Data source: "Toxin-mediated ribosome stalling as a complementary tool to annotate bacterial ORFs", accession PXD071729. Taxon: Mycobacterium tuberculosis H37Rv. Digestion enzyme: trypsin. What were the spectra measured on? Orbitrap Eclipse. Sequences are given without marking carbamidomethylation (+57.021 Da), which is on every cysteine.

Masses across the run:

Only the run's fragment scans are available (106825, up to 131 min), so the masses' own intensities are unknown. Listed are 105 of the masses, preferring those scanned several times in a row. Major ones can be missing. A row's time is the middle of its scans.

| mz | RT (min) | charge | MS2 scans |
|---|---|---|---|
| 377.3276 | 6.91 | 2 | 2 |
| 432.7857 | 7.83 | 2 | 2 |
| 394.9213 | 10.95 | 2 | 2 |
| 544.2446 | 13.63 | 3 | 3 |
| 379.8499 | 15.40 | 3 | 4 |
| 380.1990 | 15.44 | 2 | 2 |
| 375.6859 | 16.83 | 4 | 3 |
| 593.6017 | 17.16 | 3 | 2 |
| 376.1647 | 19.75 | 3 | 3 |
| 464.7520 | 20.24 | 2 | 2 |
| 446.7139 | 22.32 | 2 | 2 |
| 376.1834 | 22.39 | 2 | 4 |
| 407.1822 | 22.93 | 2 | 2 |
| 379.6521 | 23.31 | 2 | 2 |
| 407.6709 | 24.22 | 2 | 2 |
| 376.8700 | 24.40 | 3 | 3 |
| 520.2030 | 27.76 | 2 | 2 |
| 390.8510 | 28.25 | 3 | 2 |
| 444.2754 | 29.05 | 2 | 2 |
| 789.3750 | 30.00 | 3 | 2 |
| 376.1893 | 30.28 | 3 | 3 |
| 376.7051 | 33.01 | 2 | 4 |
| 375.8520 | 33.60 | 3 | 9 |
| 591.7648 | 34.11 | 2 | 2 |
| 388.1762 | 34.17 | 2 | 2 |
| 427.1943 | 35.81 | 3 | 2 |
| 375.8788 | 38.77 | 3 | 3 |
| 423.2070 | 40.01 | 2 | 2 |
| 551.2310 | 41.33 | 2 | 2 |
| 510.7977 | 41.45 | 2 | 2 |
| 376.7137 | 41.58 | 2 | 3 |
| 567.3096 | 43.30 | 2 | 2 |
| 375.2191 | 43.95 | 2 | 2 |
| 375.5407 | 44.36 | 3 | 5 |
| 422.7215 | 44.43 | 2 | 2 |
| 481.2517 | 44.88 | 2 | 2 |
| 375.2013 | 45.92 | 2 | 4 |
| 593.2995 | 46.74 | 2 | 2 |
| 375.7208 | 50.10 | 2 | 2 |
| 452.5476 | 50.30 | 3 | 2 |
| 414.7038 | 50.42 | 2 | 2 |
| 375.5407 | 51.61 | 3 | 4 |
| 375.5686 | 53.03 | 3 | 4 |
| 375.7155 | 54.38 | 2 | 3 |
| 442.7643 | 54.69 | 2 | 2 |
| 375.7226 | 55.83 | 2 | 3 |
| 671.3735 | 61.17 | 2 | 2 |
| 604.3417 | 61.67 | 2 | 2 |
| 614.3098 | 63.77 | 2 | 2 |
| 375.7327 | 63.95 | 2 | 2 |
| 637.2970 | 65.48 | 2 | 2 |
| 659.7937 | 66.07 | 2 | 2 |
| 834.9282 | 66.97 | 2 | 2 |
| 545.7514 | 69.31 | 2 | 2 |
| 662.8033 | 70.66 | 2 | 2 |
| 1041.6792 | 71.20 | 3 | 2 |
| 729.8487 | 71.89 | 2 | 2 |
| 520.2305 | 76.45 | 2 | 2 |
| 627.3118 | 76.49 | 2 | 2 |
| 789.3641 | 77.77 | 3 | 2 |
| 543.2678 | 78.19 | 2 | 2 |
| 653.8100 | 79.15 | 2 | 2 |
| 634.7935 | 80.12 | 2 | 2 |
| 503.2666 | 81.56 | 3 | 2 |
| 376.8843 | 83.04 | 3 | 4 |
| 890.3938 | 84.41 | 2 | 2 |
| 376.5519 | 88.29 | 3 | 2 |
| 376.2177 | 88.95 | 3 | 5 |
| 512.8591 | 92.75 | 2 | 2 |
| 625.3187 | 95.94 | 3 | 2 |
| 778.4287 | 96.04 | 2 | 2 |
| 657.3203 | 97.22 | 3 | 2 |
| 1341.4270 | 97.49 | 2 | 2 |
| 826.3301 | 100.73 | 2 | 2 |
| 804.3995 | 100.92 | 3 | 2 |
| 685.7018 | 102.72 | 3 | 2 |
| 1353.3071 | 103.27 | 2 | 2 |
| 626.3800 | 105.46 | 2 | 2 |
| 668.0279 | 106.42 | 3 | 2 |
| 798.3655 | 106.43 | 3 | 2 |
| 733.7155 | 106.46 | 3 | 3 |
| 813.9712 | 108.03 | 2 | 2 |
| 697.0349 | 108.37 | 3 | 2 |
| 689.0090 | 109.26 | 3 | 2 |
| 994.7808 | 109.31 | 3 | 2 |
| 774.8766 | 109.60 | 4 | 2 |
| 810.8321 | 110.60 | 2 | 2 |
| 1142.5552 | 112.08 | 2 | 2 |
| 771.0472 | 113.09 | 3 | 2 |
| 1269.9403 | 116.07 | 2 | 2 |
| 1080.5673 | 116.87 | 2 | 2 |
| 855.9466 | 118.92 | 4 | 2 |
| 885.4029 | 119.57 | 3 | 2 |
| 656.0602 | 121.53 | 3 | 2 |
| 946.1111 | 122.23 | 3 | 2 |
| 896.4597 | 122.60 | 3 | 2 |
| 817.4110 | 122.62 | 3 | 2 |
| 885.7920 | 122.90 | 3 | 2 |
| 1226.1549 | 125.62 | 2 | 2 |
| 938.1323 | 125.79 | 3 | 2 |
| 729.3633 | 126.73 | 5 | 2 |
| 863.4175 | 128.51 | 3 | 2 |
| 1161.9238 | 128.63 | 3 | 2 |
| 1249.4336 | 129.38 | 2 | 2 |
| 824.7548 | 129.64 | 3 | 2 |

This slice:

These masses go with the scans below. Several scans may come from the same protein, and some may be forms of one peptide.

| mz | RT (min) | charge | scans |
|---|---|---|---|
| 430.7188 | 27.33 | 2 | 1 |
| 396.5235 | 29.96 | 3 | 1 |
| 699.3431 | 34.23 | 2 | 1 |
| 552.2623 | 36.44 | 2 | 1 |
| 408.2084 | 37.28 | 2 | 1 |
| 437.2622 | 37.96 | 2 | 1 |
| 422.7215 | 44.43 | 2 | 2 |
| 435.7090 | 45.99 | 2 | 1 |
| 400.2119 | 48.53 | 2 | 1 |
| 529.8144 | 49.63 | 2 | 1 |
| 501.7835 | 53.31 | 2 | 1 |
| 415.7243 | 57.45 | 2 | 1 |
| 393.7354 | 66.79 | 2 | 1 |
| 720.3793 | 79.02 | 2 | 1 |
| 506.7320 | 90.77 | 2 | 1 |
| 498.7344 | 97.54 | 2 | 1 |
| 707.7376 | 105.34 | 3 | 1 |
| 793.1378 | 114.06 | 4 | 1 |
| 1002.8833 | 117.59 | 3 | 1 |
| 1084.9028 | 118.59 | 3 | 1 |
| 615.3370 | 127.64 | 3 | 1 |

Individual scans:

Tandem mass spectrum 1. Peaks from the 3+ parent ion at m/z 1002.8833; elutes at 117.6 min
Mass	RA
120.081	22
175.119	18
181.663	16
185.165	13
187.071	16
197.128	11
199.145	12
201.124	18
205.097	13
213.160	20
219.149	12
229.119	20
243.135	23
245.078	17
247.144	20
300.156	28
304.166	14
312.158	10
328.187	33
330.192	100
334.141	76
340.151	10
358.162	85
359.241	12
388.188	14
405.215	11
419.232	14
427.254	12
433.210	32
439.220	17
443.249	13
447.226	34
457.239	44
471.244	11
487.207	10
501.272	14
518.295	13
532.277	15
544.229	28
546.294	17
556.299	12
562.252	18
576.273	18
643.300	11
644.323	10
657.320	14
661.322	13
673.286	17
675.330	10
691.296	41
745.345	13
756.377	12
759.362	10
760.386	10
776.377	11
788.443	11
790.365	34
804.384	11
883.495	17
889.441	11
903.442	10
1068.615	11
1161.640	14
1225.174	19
Ions assigned: 457.239: y4-NH3 | 1225.174: y23^2 | 175.119: y1 | 883.495: y8 | 359.241: y3 | 756.377: b9
Proposed sequence: GTDVALGAADIILVRDDLNTVPQALDLAR at M+1 (prob. 40%)
From: Cation-transporting P-type ATPase B (ctpB, P9WPT9), if the peptide is right

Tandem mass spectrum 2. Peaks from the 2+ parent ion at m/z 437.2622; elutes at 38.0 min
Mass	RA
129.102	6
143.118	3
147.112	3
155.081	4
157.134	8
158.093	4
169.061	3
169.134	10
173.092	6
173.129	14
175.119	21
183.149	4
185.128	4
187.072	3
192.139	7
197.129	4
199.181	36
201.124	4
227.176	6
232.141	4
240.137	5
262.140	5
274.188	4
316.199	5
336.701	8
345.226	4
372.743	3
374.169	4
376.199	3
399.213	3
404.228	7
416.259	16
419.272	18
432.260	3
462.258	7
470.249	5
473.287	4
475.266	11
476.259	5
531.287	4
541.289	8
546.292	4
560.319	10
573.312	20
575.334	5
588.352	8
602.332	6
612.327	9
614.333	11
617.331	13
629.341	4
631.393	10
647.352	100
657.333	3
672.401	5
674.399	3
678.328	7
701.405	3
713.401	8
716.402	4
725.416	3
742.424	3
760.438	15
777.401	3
Ions assigned: 647.352: y6 | 199.181: a2 | 175.119: y1 | 760.438: y7 | 560.319: y5 | 227.176: b2 | 374.169: int. SSQA | 345.226: y3 | 629.341: y6-H2O | 473.287: y4 | 274.188: y2 | 158.093: y1-NH3 | 742.424: y7-H2O
Proposed sequence: LLSSQAVR (prob. 99%)
From: Probable lipase LipD (lipD, P95290)
Probable second peptide in the scan: VDQDELAAASHR (3+, m/z 437.88): 399.213: y3 | 470.249: y4 | 541.289: y5 | 612.327: y6

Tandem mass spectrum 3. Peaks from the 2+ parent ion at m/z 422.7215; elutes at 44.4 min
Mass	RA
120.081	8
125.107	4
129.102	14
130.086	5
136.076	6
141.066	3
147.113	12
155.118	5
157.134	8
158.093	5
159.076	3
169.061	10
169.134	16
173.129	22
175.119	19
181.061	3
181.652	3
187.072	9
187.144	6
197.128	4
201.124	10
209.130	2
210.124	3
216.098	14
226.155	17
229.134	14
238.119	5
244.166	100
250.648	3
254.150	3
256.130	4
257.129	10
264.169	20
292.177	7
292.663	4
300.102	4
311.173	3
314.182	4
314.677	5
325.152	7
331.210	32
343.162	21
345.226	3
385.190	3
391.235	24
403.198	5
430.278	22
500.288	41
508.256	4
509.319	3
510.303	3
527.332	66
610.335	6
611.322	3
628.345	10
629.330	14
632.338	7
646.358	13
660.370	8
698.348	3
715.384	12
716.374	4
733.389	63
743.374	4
Ions assigned: 527.332: y5 | 331.210: y3 | 430.278: y4 | 264.169: y5^2 | 175.119: y1 | 169.061: b2-H2O | 187.072: b2 | 158.093: y1-NH3 | 314.182: y3-NH3 | 300.102: b3-H2O | 510.303: y5-NH3 | 159.076: a2 | 385.190: int. GMPV | 254.150: int. PVG
Proposed sequence: EGMPVGVR (prob. 99%)
From: Large ribosomal subunit protein uL5 (rplE, P9WH83)

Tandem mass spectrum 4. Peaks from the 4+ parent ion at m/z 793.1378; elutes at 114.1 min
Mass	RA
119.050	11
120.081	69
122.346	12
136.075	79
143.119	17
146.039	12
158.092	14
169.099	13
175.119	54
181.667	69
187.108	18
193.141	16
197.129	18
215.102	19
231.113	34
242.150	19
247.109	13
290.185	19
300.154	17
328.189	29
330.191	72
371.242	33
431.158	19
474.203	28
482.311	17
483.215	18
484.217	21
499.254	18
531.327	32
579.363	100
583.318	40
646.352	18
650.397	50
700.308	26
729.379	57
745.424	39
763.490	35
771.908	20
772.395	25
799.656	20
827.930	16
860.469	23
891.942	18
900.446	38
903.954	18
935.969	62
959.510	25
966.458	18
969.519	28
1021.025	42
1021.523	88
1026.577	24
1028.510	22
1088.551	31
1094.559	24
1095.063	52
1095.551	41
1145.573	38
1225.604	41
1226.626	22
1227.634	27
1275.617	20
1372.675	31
Ions assigned: 1021.523: y18^2 M+1 | 136.075: immonium Y | 120.081: immonium F | 935.969: y16^2 | 175.119: y1 | 1095.063: y19^2 M+1 | 1021.025: y18^2 | 1225.604: y10 | 745.424: y6 | 900.446: y15^2 | 531.327: y4 | 1088.551: y9 | 1372.675: y11 | 700.308: b7-H2O | 959.510: y8 | 1094.559: y19^2 | 1226.626: y21^2 | 771.908: y13^2 | 431.158: b4-NH3 | 242.150: int. GLA | 891.942: y15-NH3^2 | 646.352: y5 | 158.092: y1-NH3
Proposed sequence: QFDGVGNYTFGLAEQAVFHEVDVDKIDR (prob. 99%)
From: Large ribosomal subunit protein uL5 (rplE, P9WH83)
Probable second peptide in the scan: DVLLDVADRYDLQVLAPPIPR (3+, m/z 793.44): 215.102: b2 | 328.189: b3 | 482.311: y4 | 579.363: y5 | 650.397: y6 | 1275.617: b11

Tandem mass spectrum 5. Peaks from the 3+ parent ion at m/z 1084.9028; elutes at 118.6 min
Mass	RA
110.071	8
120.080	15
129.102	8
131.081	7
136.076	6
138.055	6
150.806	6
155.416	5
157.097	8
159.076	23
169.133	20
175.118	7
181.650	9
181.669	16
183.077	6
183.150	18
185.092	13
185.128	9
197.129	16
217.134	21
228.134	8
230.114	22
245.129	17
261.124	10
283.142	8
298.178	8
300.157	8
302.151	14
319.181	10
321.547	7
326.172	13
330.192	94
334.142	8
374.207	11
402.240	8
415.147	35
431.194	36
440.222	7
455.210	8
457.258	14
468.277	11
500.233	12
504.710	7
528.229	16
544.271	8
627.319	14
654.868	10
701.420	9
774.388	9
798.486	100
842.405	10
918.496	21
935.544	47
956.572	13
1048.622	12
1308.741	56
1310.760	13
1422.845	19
Ions assigned: 798.486: y7 | 1308.741: y11 | 935.544: y8 | 431.194: int. PFGE | 415.147: int. PSDD | 159.076: b2 | 230.114: b3 | 918.496: y16^2 | 528.229: int. PSDDL | 120.080: immonium F | 302.151: int. PFG | 326.172: int. DLP | 1048.622: y9 | 374.207: int. LPY | 468.277: y8^2 | 654.868: y11^2 | 842.405: b9-H2O | 701.420: y6 | 110.071: immonium H | 402.240: y3 | 300.157: int. GEL | 334.142: int. FGE | 298.178: int. LSP | 131.081: a2 | 175.118: y1 | 136.076: immonium Y
Proposed sequence: TGALSPFGELTFPVPSDDLPYIHPVTVINR (prob. 90%)
From: Uncharacterized protein (Rv0863, I6XWF9)

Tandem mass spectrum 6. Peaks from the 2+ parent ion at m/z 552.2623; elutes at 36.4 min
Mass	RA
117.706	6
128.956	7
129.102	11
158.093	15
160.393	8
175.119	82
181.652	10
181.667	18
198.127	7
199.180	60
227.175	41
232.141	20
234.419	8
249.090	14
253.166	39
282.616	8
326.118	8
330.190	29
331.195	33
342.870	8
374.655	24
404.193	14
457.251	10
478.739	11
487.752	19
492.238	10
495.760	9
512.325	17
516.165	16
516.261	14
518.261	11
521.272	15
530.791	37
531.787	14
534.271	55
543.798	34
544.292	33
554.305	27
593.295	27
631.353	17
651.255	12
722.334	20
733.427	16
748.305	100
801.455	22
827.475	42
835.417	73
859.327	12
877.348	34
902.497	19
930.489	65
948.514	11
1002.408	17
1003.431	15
Ions assigned: 748.305: y7 | 175.119: y1 | 199.180: a2 | 227.175: b2 | 877.348: y8 | 374.655: y7^2 | 232.141: y2 | 158.093: y1-NH3 | 404.193: y4 | 651.255: y6 | 859.327: y8-H2O | 282.616: y5^2
Proposed sequence: ILEPSCGDGR (prob. 99%)
From: site-specific DNA-methyltransferase (adenine-specific) (Rv3263, P96868)
Probable second peptide in the scan: LRLETSTER (2+, m/z 552.80): 492.238: y4 | 722.334: y6 | 835.417: y7 | 930.489: b8

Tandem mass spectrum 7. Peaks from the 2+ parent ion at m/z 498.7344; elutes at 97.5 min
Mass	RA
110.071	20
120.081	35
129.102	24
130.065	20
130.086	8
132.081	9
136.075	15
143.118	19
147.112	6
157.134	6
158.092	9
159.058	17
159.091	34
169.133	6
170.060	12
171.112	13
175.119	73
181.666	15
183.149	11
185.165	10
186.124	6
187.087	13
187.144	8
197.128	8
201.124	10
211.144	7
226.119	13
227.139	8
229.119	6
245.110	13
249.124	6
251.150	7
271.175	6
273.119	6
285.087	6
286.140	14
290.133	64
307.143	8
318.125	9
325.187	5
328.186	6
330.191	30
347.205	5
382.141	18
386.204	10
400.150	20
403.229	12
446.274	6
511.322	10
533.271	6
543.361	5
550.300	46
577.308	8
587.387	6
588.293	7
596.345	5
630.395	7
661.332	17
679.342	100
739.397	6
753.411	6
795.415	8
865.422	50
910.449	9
Ions assigned: 679.342: y5 | 175.119: y1 | 290.133: a2 | 865.422: y6 | 550.300: y4 | 120.081: immonium F | 159.091: immonium W | 661.332: y5-H2O | 403.229: y3 | 201.124: int. LD-CO | 386.204: y3-NH3 | 158.092: y1-NH3 | 318.125: b2 | 229.119: int. LD | 533.271: y4-NH3 | 273.119: y2-NH3
Proposed sequence: MWEFLDR (prob. 98%)
From: Large ribosomal subunit protein uL5 (rplE, P9WH83)

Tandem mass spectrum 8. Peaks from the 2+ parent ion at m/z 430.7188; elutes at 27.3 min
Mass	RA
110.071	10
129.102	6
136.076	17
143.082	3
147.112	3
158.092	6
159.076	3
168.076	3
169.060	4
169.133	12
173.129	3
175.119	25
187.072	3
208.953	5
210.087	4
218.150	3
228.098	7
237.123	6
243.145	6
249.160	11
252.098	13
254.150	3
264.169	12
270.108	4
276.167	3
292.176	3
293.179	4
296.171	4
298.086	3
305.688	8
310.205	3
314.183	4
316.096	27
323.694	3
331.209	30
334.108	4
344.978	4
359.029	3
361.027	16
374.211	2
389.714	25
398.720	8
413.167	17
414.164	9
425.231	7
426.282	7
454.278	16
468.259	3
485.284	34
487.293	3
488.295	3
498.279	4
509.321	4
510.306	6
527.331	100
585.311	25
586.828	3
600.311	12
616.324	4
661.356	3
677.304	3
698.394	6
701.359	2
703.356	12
Against scan 3, the neutral mass is about 15.99 Da heavier. The peaks in common include that scan's b2, y1, y3, y5 and y5^2.
Ions assigned: 527.331: y5 | 331.209: y3 | 316.096: b3-H2O | 175.119: y1 | 264.169: y5^2 | 398.720: prec-CH4SO^2 | 158.092: y1-NH3 | 510.306: y5-NH3 | 169.060: b2-H2O | 314.183: y3-NH3 | 270.108: b3-CH4SO | 334.108: b3 | 187.072: b2 | 159.076: a2 | 254.150: int. PVG
Proposed sequence: EGM(ox)PVGVR (prob. 99%)
From: Large ribosomal subunit protein uL5 (rplE, P9WH83)

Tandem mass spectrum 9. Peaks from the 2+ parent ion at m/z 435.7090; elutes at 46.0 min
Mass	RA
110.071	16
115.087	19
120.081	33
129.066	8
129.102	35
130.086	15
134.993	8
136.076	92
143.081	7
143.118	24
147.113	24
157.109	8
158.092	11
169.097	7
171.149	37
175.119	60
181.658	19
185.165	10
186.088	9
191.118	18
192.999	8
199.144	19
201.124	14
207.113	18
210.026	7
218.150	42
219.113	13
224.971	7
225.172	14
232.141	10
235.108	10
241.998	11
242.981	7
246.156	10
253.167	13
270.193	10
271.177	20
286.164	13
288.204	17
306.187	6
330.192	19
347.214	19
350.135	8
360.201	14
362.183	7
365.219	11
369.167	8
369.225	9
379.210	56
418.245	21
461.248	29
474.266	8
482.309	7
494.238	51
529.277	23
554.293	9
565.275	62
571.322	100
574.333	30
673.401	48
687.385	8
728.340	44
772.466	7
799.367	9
Ions assigned: 136.076: immonium Y | 565.275: y5 | 175.119: y1 | 379.210: y3 | 494.238: y4 | 728.340: y6 | 120.081: immonium F | 115.087: a2 | 158.092: y1-NH3 | 232.141: y2 | 157.109: y1-H2O | 350.135: int. YAD | 362.183: y3-NH3 | 143.081: b2
Proposed sequence: AAYADFGR (prob. 99%)
From: Ribonuclease VapC28 (vapC28, P9WF81)

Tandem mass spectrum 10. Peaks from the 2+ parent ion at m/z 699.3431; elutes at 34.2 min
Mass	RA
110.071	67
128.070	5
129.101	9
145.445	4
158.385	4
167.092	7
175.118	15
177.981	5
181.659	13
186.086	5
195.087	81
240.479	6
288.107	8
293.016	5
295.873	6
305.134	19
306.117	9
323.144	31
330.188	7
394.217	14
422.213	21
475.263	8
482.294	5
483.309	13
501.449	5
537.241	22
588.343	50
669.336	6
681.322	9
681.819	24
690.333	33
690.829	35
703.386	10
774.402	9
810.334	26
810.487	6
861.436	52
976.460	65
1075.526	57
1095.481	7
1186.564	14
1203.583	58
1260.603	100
Ions assigned: 1260.603: y12 | 195.087: b2 | 110.071: immonium H | 976.460: y9 | 1203.583: y11 | 1075.526: y10 | 861.436: y8 | 588.343: y5 | 690.829: prec-NH3^2 | 690.333: prec-H2O^2 | 323.144: b3 | 810.334: b8 | 537.241: b5 | 422.213: b4 | 305.134: b3-H2O | 175.118: y1 | 394.217: a4 | 1186.564: y11-NH3 | 703.386: y6 | 774.402: y7 | 306.117: b3-NH3 | 475.263: y4 | 167.092: a2 | 1095.481: b11 | 186.086: int. GQ
Proposed sequence: HGQVDSADLATQR (prob. 99%)
From: Biotin synthase auxiliary protein (bsaP, P9WLT7)

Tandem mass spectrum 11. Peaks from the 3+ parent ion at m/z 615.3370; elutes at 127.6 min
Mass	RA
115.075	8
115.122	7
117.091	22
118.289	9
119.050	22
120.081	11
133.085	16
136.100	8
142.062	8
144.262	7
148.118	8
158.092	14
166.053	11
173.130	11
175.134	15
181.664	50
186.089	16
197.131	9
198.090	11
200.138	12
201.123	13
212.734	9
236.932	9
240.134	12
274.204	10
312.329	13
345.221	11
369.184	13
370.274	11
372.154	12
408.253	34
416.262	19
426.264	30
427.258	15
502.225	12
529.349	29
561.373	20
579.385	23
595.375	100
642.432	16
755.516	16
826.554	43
Ions assigned: 826.554: y8 | 529.349: y5 | 416.262: y4 | 642.432: y6 | 755.516: y7 | 186.089: b2 | 158.092: a2 | 372.154: b4 | 345.221: y3
Proposed sequence: NADAVAEM(ox)TVALLLAVAR (prob. 90%)
From: Possible D-3-phosphoglycerate dehydrogenase SerA2 (Phosphoglycerate dehydrogenase) (PGDH) (serA2, I6WZ71)

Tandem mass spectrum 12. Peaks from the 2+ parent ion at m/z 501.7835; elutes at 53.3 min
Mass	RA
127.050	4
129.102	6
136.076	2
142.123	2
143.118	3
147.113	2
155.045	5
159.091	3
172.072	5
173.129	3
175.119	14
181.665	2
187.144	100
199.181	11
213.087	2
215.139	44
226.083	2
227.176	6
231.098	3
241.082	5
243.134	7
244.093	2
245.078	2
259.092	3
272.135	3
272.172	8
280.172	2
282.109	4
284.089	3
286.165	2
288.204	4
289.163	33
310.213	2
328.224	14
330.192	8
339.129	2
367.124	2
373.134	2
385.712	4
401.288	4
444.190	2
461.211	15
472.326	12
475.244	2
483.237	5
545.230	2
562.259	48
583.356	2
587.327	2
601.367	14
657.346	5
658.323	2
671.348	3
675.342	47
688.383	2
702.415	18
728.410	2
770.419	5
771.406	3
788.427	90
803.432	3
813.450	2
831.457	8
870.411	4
Ions assigned: 187.144: a2 | 788.427: y7 | 562.259: y5 | 675.342: y6 | 215.139: b2 | 289.163: y2 | 461.211: y4 | 175.119: y1 | 328.224: b3 | 199.181: int. IL-CO | 227.176: int. IL | 770.419: y7-H2O | 385.712: y7-H2O^2 | 272.135: y2-NH3 | 771.406: y7-NH3 | 545.230: y5-NH3 | 658.323: y6-NH3 | 310.213: b3-H2O
Proposed sequence: TILLTGDNR (prob. 99%)
From: Cation-transporting P-type ATPase B (ctpB, P9WPT9)
Probable second peptide in the scan: GNETEALLR (2+, m/z 501.77): 172.072: b2 | 288.204: y2 | 401.288: y3 | 472.326: y4 | 601.367: y5 | 702.415: y6 | 831.457: y7

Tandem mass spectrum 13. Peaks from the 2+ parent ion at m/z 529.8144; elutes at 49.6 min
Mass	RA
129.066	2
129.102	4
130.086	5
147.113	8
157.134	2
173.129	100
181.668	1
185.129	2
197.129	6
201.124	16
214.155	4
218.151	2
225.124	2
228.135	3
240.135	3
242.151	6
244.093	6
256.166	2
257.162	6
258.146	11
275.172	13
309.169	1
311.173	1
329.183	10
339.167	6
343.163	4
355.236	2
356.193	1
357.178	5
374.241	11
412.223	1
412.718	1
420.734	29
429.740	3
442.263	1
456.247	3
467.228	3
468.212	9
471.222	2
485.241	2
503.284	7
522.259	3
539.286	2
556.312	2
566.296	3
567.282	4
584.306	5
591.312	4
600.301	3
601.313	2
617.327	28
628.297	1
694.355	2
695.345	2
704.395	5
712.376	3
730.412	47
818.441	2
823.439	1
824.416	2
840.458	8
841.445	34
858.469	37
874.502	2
Ions assigned: 147.113: y1 | 704.395: y7 | 130.086: y1-NH3 | 129.102: y1-H2O | 591.312: y6 | 185.129: b2 | 256.166: b3 | 157.134: a2 | 874.502: y9 | 355.236: b4
Proposed sequence: LAAVLGTGQTK (prob. 75%); LAAVLGTGTQK (prob. 15%)
From: Probable lipid carrier protein or keto acyl-CoA thiolase Ltp3 (ltp3, I6YGD8), if the peptide is right
Probable second peptide in the scan: SLQLNEVQK (2+, m/z 529.80): 201.124: b2 | 275.172: y2 | 329.183: b3 | 374.241: y3 | 503.284: y4 | 556.312: b5 | 617.327: y5 | 730.412: y6 | 858.469: y7

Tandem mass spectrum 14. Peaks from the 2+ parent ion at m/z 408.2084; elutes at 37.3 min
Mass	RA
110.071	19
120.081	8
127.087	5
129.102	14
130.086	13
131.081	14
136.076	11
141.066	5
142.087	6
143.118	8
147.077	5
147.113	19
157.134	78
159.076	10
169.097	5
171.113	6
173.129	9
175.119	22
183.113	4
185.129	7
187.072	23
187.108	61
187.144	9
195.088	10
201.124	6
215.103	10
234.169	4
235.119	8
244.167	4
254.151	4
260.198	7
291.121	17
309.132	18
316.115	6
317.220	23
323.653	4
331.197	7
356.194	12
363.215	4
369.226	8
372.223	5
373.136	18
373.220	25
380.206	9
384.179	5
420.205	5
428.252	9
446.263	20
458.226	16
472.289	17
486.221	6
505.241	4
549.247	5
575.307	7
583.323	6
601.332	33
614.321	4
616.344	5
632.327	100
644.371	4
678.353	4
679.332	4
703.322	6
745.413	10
Ions assigned: 175.119: y1 | 369.226: y3 | 141.066: b2-CH4SO | 254.151: b3-CH4SO
Proposed sequence: M(ox)GLEPPR (prob. 80%)
From: Biotin synthase auxiliary protein (bsaP, P9WLT7), if the peptide is right
Probable second peptide in the scan: ALGEEGIK (2+, m/z 408.73): 147.113: y1 | 185.129: b2 | 260.198: y2 | 317.220: y3 | 446.263: y4 | 575.307: y5 | 632.327: y6 | 745.413: y7

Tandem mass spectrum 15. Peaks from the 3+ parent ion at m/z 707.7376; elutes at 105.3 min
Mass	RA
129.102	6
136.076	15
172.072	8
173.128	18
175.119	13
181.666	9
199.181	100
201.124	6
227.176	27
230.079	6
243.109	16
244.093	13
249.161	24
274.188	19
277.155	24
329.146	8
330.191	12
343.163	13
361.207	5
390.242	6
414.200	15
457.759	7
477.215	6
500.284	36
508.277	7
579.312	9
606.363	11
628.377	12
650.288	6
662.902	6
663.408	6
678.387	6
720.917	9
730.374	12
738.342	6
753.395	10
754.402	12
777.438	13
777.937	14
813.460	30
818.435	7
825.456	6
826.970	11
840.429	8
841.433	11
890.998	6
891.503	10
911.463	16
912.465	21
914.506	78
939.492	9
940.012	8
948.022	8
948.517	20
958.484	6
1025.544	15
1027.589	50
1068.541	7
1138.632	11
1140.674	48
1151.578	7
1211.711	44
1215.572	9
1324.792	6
Ions assigned: 199.181: a2 | 914.506: y8 | 1027.589: y9 | 1140.674: y10 | 1211.711: y11 | 500.284: y4 | 813.460: y7 | 227.176: b2 | 274.188: y2 | 243.109: int. NGA | 414.200: int. NDLA | 777.937: y14^2 M+1 | 175.119: y1 | 343.163: int. NDL | 777.438: y14^2 | 628.377: y5 | 826.970: y15^2 | 606.363: y11^2 | 891.503: y17^2 M+1 | 948.022: y18^2 | 172.072: int. NG | 329.146: int. VND | 457.759: y8^2 | 663.408: y12^2 M+1 | 890.998: y17^2 | 662.902: y12^2 | 1324.792: y12 | 230.079: int. ND
Proposed sequence: LINGAVNDLALITGQKPEVR (prob. 99%)
From: Large ribosomal subunit protein uL5 (rplE, P9WH83)
Probable second peptide in the scan: TVM(ox)ENFVAFVDK (2+, m/z 708.35): 201.124: b2 | 361.207: y3 | 508.277: y4 | 579.312: y5 | 678.387: y6 | 825.456: y7 | 939.492: y8 | 1068.541: y9 | 1215.572: y10

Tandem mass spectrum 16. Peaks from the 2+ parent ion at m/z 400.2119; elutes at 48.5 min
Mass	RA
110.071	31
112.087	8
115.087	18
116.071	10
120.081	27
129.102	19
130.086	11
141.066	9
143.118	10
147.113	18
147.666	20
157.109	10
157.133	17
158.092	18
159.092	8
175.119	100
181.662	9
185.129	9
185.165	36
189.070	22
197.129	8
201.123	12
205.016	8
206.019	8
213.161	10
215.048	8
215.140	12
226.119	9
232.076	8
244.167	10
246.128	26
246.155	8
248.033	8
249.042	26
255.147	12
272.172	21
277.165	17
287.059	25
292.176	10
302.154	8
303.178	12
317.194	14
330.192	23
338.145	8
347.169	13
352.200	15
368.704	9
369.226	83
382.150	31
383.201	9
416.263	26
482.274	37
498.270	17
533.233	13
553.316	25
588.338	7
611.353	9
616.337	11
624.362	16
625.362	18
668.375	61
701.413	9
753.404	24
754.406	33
Ions assigned: 175.119: y1 | 369.226: y3 | 668.375: y6 | 189.070: b2 | 272.172: y2 | 158.092: y1-NH3 | 498.270: y4 | 352.200: y3-NH3 | 255.147: y2-NH3 | 157.109: y1-H2O | 611.353: y5 | 302.154: b3 | 112.087: immonium R-NH3
Proposed sequence: MGLEPPR (prob. 99%)
From: Biotin synthase auxiliary protein (bsaP, P9WLT7)

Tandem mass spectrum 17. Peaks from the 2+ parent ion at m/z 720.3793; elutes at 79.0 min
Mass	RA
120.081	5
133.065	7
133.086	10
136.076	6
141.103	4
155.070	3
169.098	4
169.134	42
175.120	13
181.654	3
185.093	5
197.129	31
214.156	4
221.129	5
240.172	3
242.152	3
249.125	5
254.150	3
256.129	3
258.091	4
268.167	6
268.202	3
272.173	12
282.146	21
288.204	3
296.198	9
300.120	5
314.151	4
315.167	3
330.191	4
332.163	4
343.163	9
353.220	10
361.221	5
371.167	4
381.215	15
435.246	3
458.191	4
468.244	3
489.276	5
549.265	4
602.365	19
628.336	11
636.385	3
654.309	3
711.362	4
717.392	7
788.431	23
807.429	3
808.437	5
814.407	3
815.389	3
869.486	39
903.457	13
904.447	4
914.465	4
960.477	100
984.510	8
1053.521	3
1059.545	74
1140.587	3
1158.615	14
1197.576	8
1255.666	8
Ions assigned: 960.477: y9 | 1059.545: y10 | 169.134: int. PV-CO | 197.129: int. PV | 788.431: y7 | 282.146: b3 | 602.365: y5 | 381.215: b4 | 1158.615: y11 | 903.457: y8 | 175.120: y1 | 628.336: y12^2 | 353.220: a4 | 296.198: int. PVV | 343.163: int. VGDA | 1255.666: y12 | 717.392: y6 | 268.167: int. APV | 361.221: y3 | 489.276: y4 | 185.093: b2 | 169.098: int. AP | 214.156: int. LQ-CO | 141.103: int. AP-CO | 254.150: a3 | 468.244: int. PVVGD | 315.167: int. QSV | 242.152: int. LQ
Proposed sequence: (ac)-AAPVVGDADLQSVR (prob. 99%)
From: Cation-transporting P-type ATPase B (ctpB, P9WPT9)

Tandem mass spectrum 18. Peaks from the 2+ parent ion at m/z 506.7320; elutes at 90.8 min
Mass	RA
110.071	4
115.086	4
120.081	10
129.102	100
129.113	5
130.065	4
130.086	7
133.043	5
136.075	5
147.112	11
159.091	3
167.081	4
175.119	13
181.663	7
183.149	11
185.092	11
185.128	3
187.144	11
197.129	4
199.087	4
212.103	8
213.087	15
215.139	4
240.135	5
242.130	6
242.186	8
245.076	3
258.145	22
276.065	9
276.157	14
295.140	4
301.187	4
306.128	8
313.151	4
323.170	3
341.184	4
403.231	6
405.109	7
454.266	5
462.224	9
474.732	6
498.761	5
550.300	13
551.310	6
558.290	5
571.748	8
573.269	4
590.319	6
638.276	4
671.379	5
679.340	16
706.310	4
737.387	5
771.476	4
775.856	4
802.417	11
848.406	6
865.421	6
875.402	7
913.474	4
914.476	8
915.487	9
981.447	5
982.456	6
Against scan 7, the neutral mass is about 16.00 Da heavier. Recurring here: that scan's y1, y3, y4, y5 and y6.
Ions assigned: 679.340: y5 | 175.119: y1 | 550.300: y4 | 120.081: immonium F | 306.128: a2 | 474.732: prec-CH4SO^2 | 403.231: y3 | 865.421: y6 | 129.113: immonium R | 159.091: immonium W
Proposed sequence: M(ox)WEFLDR (prob. 99%)
From: Large ribosomal subunit protein uL5 (rplE, P9WH83)

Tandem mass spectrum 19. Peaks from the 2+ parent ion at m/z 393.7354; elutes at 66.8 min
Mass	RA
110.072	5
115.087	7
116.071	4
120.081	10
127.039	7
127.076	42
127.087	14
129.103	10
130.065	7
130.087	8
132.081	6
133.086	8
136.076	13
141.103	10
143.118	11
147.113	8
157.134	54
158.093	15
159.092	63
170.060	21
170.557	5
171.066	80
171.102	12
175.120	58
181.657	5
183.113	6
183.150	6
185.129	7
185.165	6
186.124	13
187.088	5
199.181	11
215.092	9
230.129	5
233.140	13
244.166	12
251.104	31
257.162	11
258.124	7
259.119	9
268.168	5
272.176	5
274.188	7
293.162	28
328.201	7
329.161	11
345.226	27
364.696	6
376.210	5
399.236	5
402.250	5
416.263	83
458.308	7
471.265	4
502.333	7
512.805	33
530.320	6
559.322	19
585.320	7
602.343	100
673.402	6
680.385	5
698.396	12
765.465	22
Ions assigned: 602.343: y5 | 416.263: y4 | 159.092: immonium W | 175.120: y1 | 157.134: a2 | 293.162: y5-NH3^2 | 345.226: y3 | 158.093: y1-NH3 | 698.396: y6-NH3 | 329.161: int. WAA | 257.162: y2-NH3 | 185.129: b2 | 274.188: y2 | 585.320: y5-NH3 | 258.124: int. WA | 328.201: y3-NH3 | 230.129: int. WA-CO | 399.236: y4-NH3
Proposed sequence: ALWAAVR (prob. 99%)
From: Uncharacterized protein (Rv1676, O53923)

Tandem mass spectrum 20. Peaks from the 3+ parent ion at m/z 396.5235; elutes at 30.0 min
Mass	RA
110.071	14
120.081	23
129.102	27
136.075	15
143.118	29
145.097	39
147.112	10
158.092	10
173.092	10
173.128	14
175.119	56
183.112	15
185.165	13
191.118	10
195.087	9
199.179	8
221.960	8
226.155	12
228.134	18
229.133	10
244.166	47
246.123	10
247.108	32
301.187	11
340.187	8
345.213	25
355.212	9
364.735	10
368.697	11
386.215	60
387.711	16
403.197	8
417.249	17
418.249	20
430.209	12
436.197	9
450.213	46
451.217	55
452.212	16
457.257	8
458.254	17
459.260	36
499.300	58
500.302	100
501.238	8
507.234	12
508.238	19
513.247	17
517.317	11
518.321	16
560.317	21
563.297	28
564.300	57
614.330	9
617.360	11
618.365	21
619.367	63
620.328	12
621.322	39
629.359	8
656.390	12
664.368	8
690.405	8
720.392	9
Ions assigned: 175.119: y1 | 459.260: y4 | 120.081: immonium F | 560.317: y5 | 110.071: immonium H | 507.234: b10^2 | 368.697: y7-H2O^2 | 158.092: y1-NH3 | 340.187: y6-H2O^2
Proposed sequence: GNDFGHTGVQR (prob. 85%)
From: Ribonuclease VapC28 (vapC28, P9WF81)

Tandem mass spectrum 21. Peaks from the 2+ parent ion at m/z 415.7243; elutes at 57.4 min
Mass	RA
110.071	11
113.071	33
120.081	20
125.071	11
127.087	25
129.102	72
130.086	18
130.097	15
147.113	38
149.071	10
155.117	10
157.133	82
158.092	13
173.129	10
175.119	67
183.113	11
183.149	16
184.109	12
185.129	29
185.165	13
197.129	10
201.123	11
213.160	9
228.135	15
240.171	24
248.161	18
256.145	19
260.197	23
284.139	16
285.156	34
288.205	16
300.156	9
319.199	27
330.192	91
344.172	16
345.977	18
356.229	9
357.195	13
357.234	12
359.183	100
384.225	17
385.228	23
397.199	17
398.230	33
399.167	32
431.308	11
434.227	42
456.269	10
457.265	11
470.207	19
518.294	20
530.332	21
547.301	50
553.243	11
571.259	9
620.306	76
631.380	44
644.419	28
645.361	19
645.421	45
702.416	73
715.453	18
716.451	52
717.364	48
Ions assigned: 359.183: y6^2 | 620.306: y5 | 129.102: y1-H2O | 717.364: y6 | 434.227: y4 | 147.113: y1 | 399.167: int. PWD | 319.199: y3 | 470.207: int. PWDA | 248.161: y2 | 130.086: y1-NH3 | 183.149: a2
Proposed sequence: LPWDATK (prob. 99%)
From: ER-bound oxygenase mpaB/mpaB'/Rubber oxygenase catalytic domain-containing protein (Rv0276, O53682)

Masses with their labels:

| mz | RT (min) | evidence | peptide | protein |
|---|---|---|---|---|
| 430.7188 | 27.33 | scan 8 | EGM(ox)PVGVR | rplE |
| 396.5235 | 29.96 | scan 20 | GNDFGHTGVQR | vapC28 |
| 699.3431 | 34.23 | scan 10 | HGQVDSADLATQR | bsaP |
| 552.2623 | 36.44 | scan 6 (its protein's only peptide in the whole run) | ILEPSCGDGR | site-specific DNA-methyltransferase (adenine-specific) (P96868) (rests on one peptide) |
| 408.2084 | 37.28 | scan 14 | M(ox)GLEPPR (uncertain) | bsaP, if the peptide is right |
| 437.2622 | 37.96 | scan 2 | LLSSQAVR | lipD |
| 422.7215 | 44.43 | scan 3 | EGMPVGVR | rplE |
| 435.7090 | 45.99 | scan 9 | AAYADFGR | vapC28 |
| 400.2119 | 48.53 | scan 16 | MGLEPPR | bsaP |
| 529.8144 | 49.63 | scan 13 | LAAVLGTGQTK (uncertain) | ltp3, if the peptide is right |
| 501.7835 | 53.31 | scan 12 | TILLTGDNR | ctpB |
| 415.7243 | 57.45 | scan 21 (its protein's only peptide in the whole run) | LPWDATK | ER-bound oxygenase mpaB/mpaB'/Rubber oxygenase catalytic domain-containing protein (O53682) (rests on one peptide) |
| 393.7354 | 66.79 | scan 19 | ALWAAVR | Uncharacterized protein (O53923) |
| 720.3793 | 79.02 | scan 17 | (ac)-AAPVVGDADLQSVR | ctpB |
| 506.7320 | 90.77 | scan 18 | M(ox)WEFLDR | rplE |
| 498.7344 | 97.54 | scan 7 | MWEFLDR | rplE |
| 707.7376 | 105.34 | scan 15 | LINGAVNDLALITGQKPEVR | rplE |
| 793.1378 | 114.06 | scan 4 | QFDGVGNYTFGLAEQAVFHEVDVDKIDR | rplE |
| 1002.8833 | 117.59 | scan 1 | GTDVALGAADIILVRDDLNTVPQALDLAR at M+1 (only a guess) | ctpB, if the peptide is right |
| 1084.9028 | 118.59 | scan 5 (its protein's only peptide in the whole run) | TGALSPFGELTFPVPSDDLPYIHPVTVINR | Uncharacterized protein (I6XWF9) (rests on one peptide) |
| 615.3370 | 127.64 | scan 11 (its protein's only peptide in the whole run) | NADAVAEM(ox)TVALLLAVAR | serA2 (rests on one peptide) |

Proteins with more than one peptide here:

- Scans 3, 4, 7, 8, 15 and 18: 4 peptides of Large ribosomal subunit protein uL5 (rplE, P9WH83). These scans cover residues 56-75, 88-95, 103-109 and 128-155 of its 187 residues.
- Scans 9 and 20: 2 peptides of Ribonuclease VapC28 (vapC28, P9WF81). These scans cover residues 81-88 and 118-128 of its 133 residues.
- Scans 10 and 16: 2 peptides of Biotin synthase auxiliary protein (bsaP, P9WLT7). These scans cover residues 36-42 and 67-79 of its 79 residues. Scan 14 may belong here too.
- Scans 12 and 17: 2 peptides of Cation-transporting P-type ATPase B (ctpB, P9WPT9). These scans cover residues 2-15 and 595-603 of its 752 residues. Scan 1 may belong here too.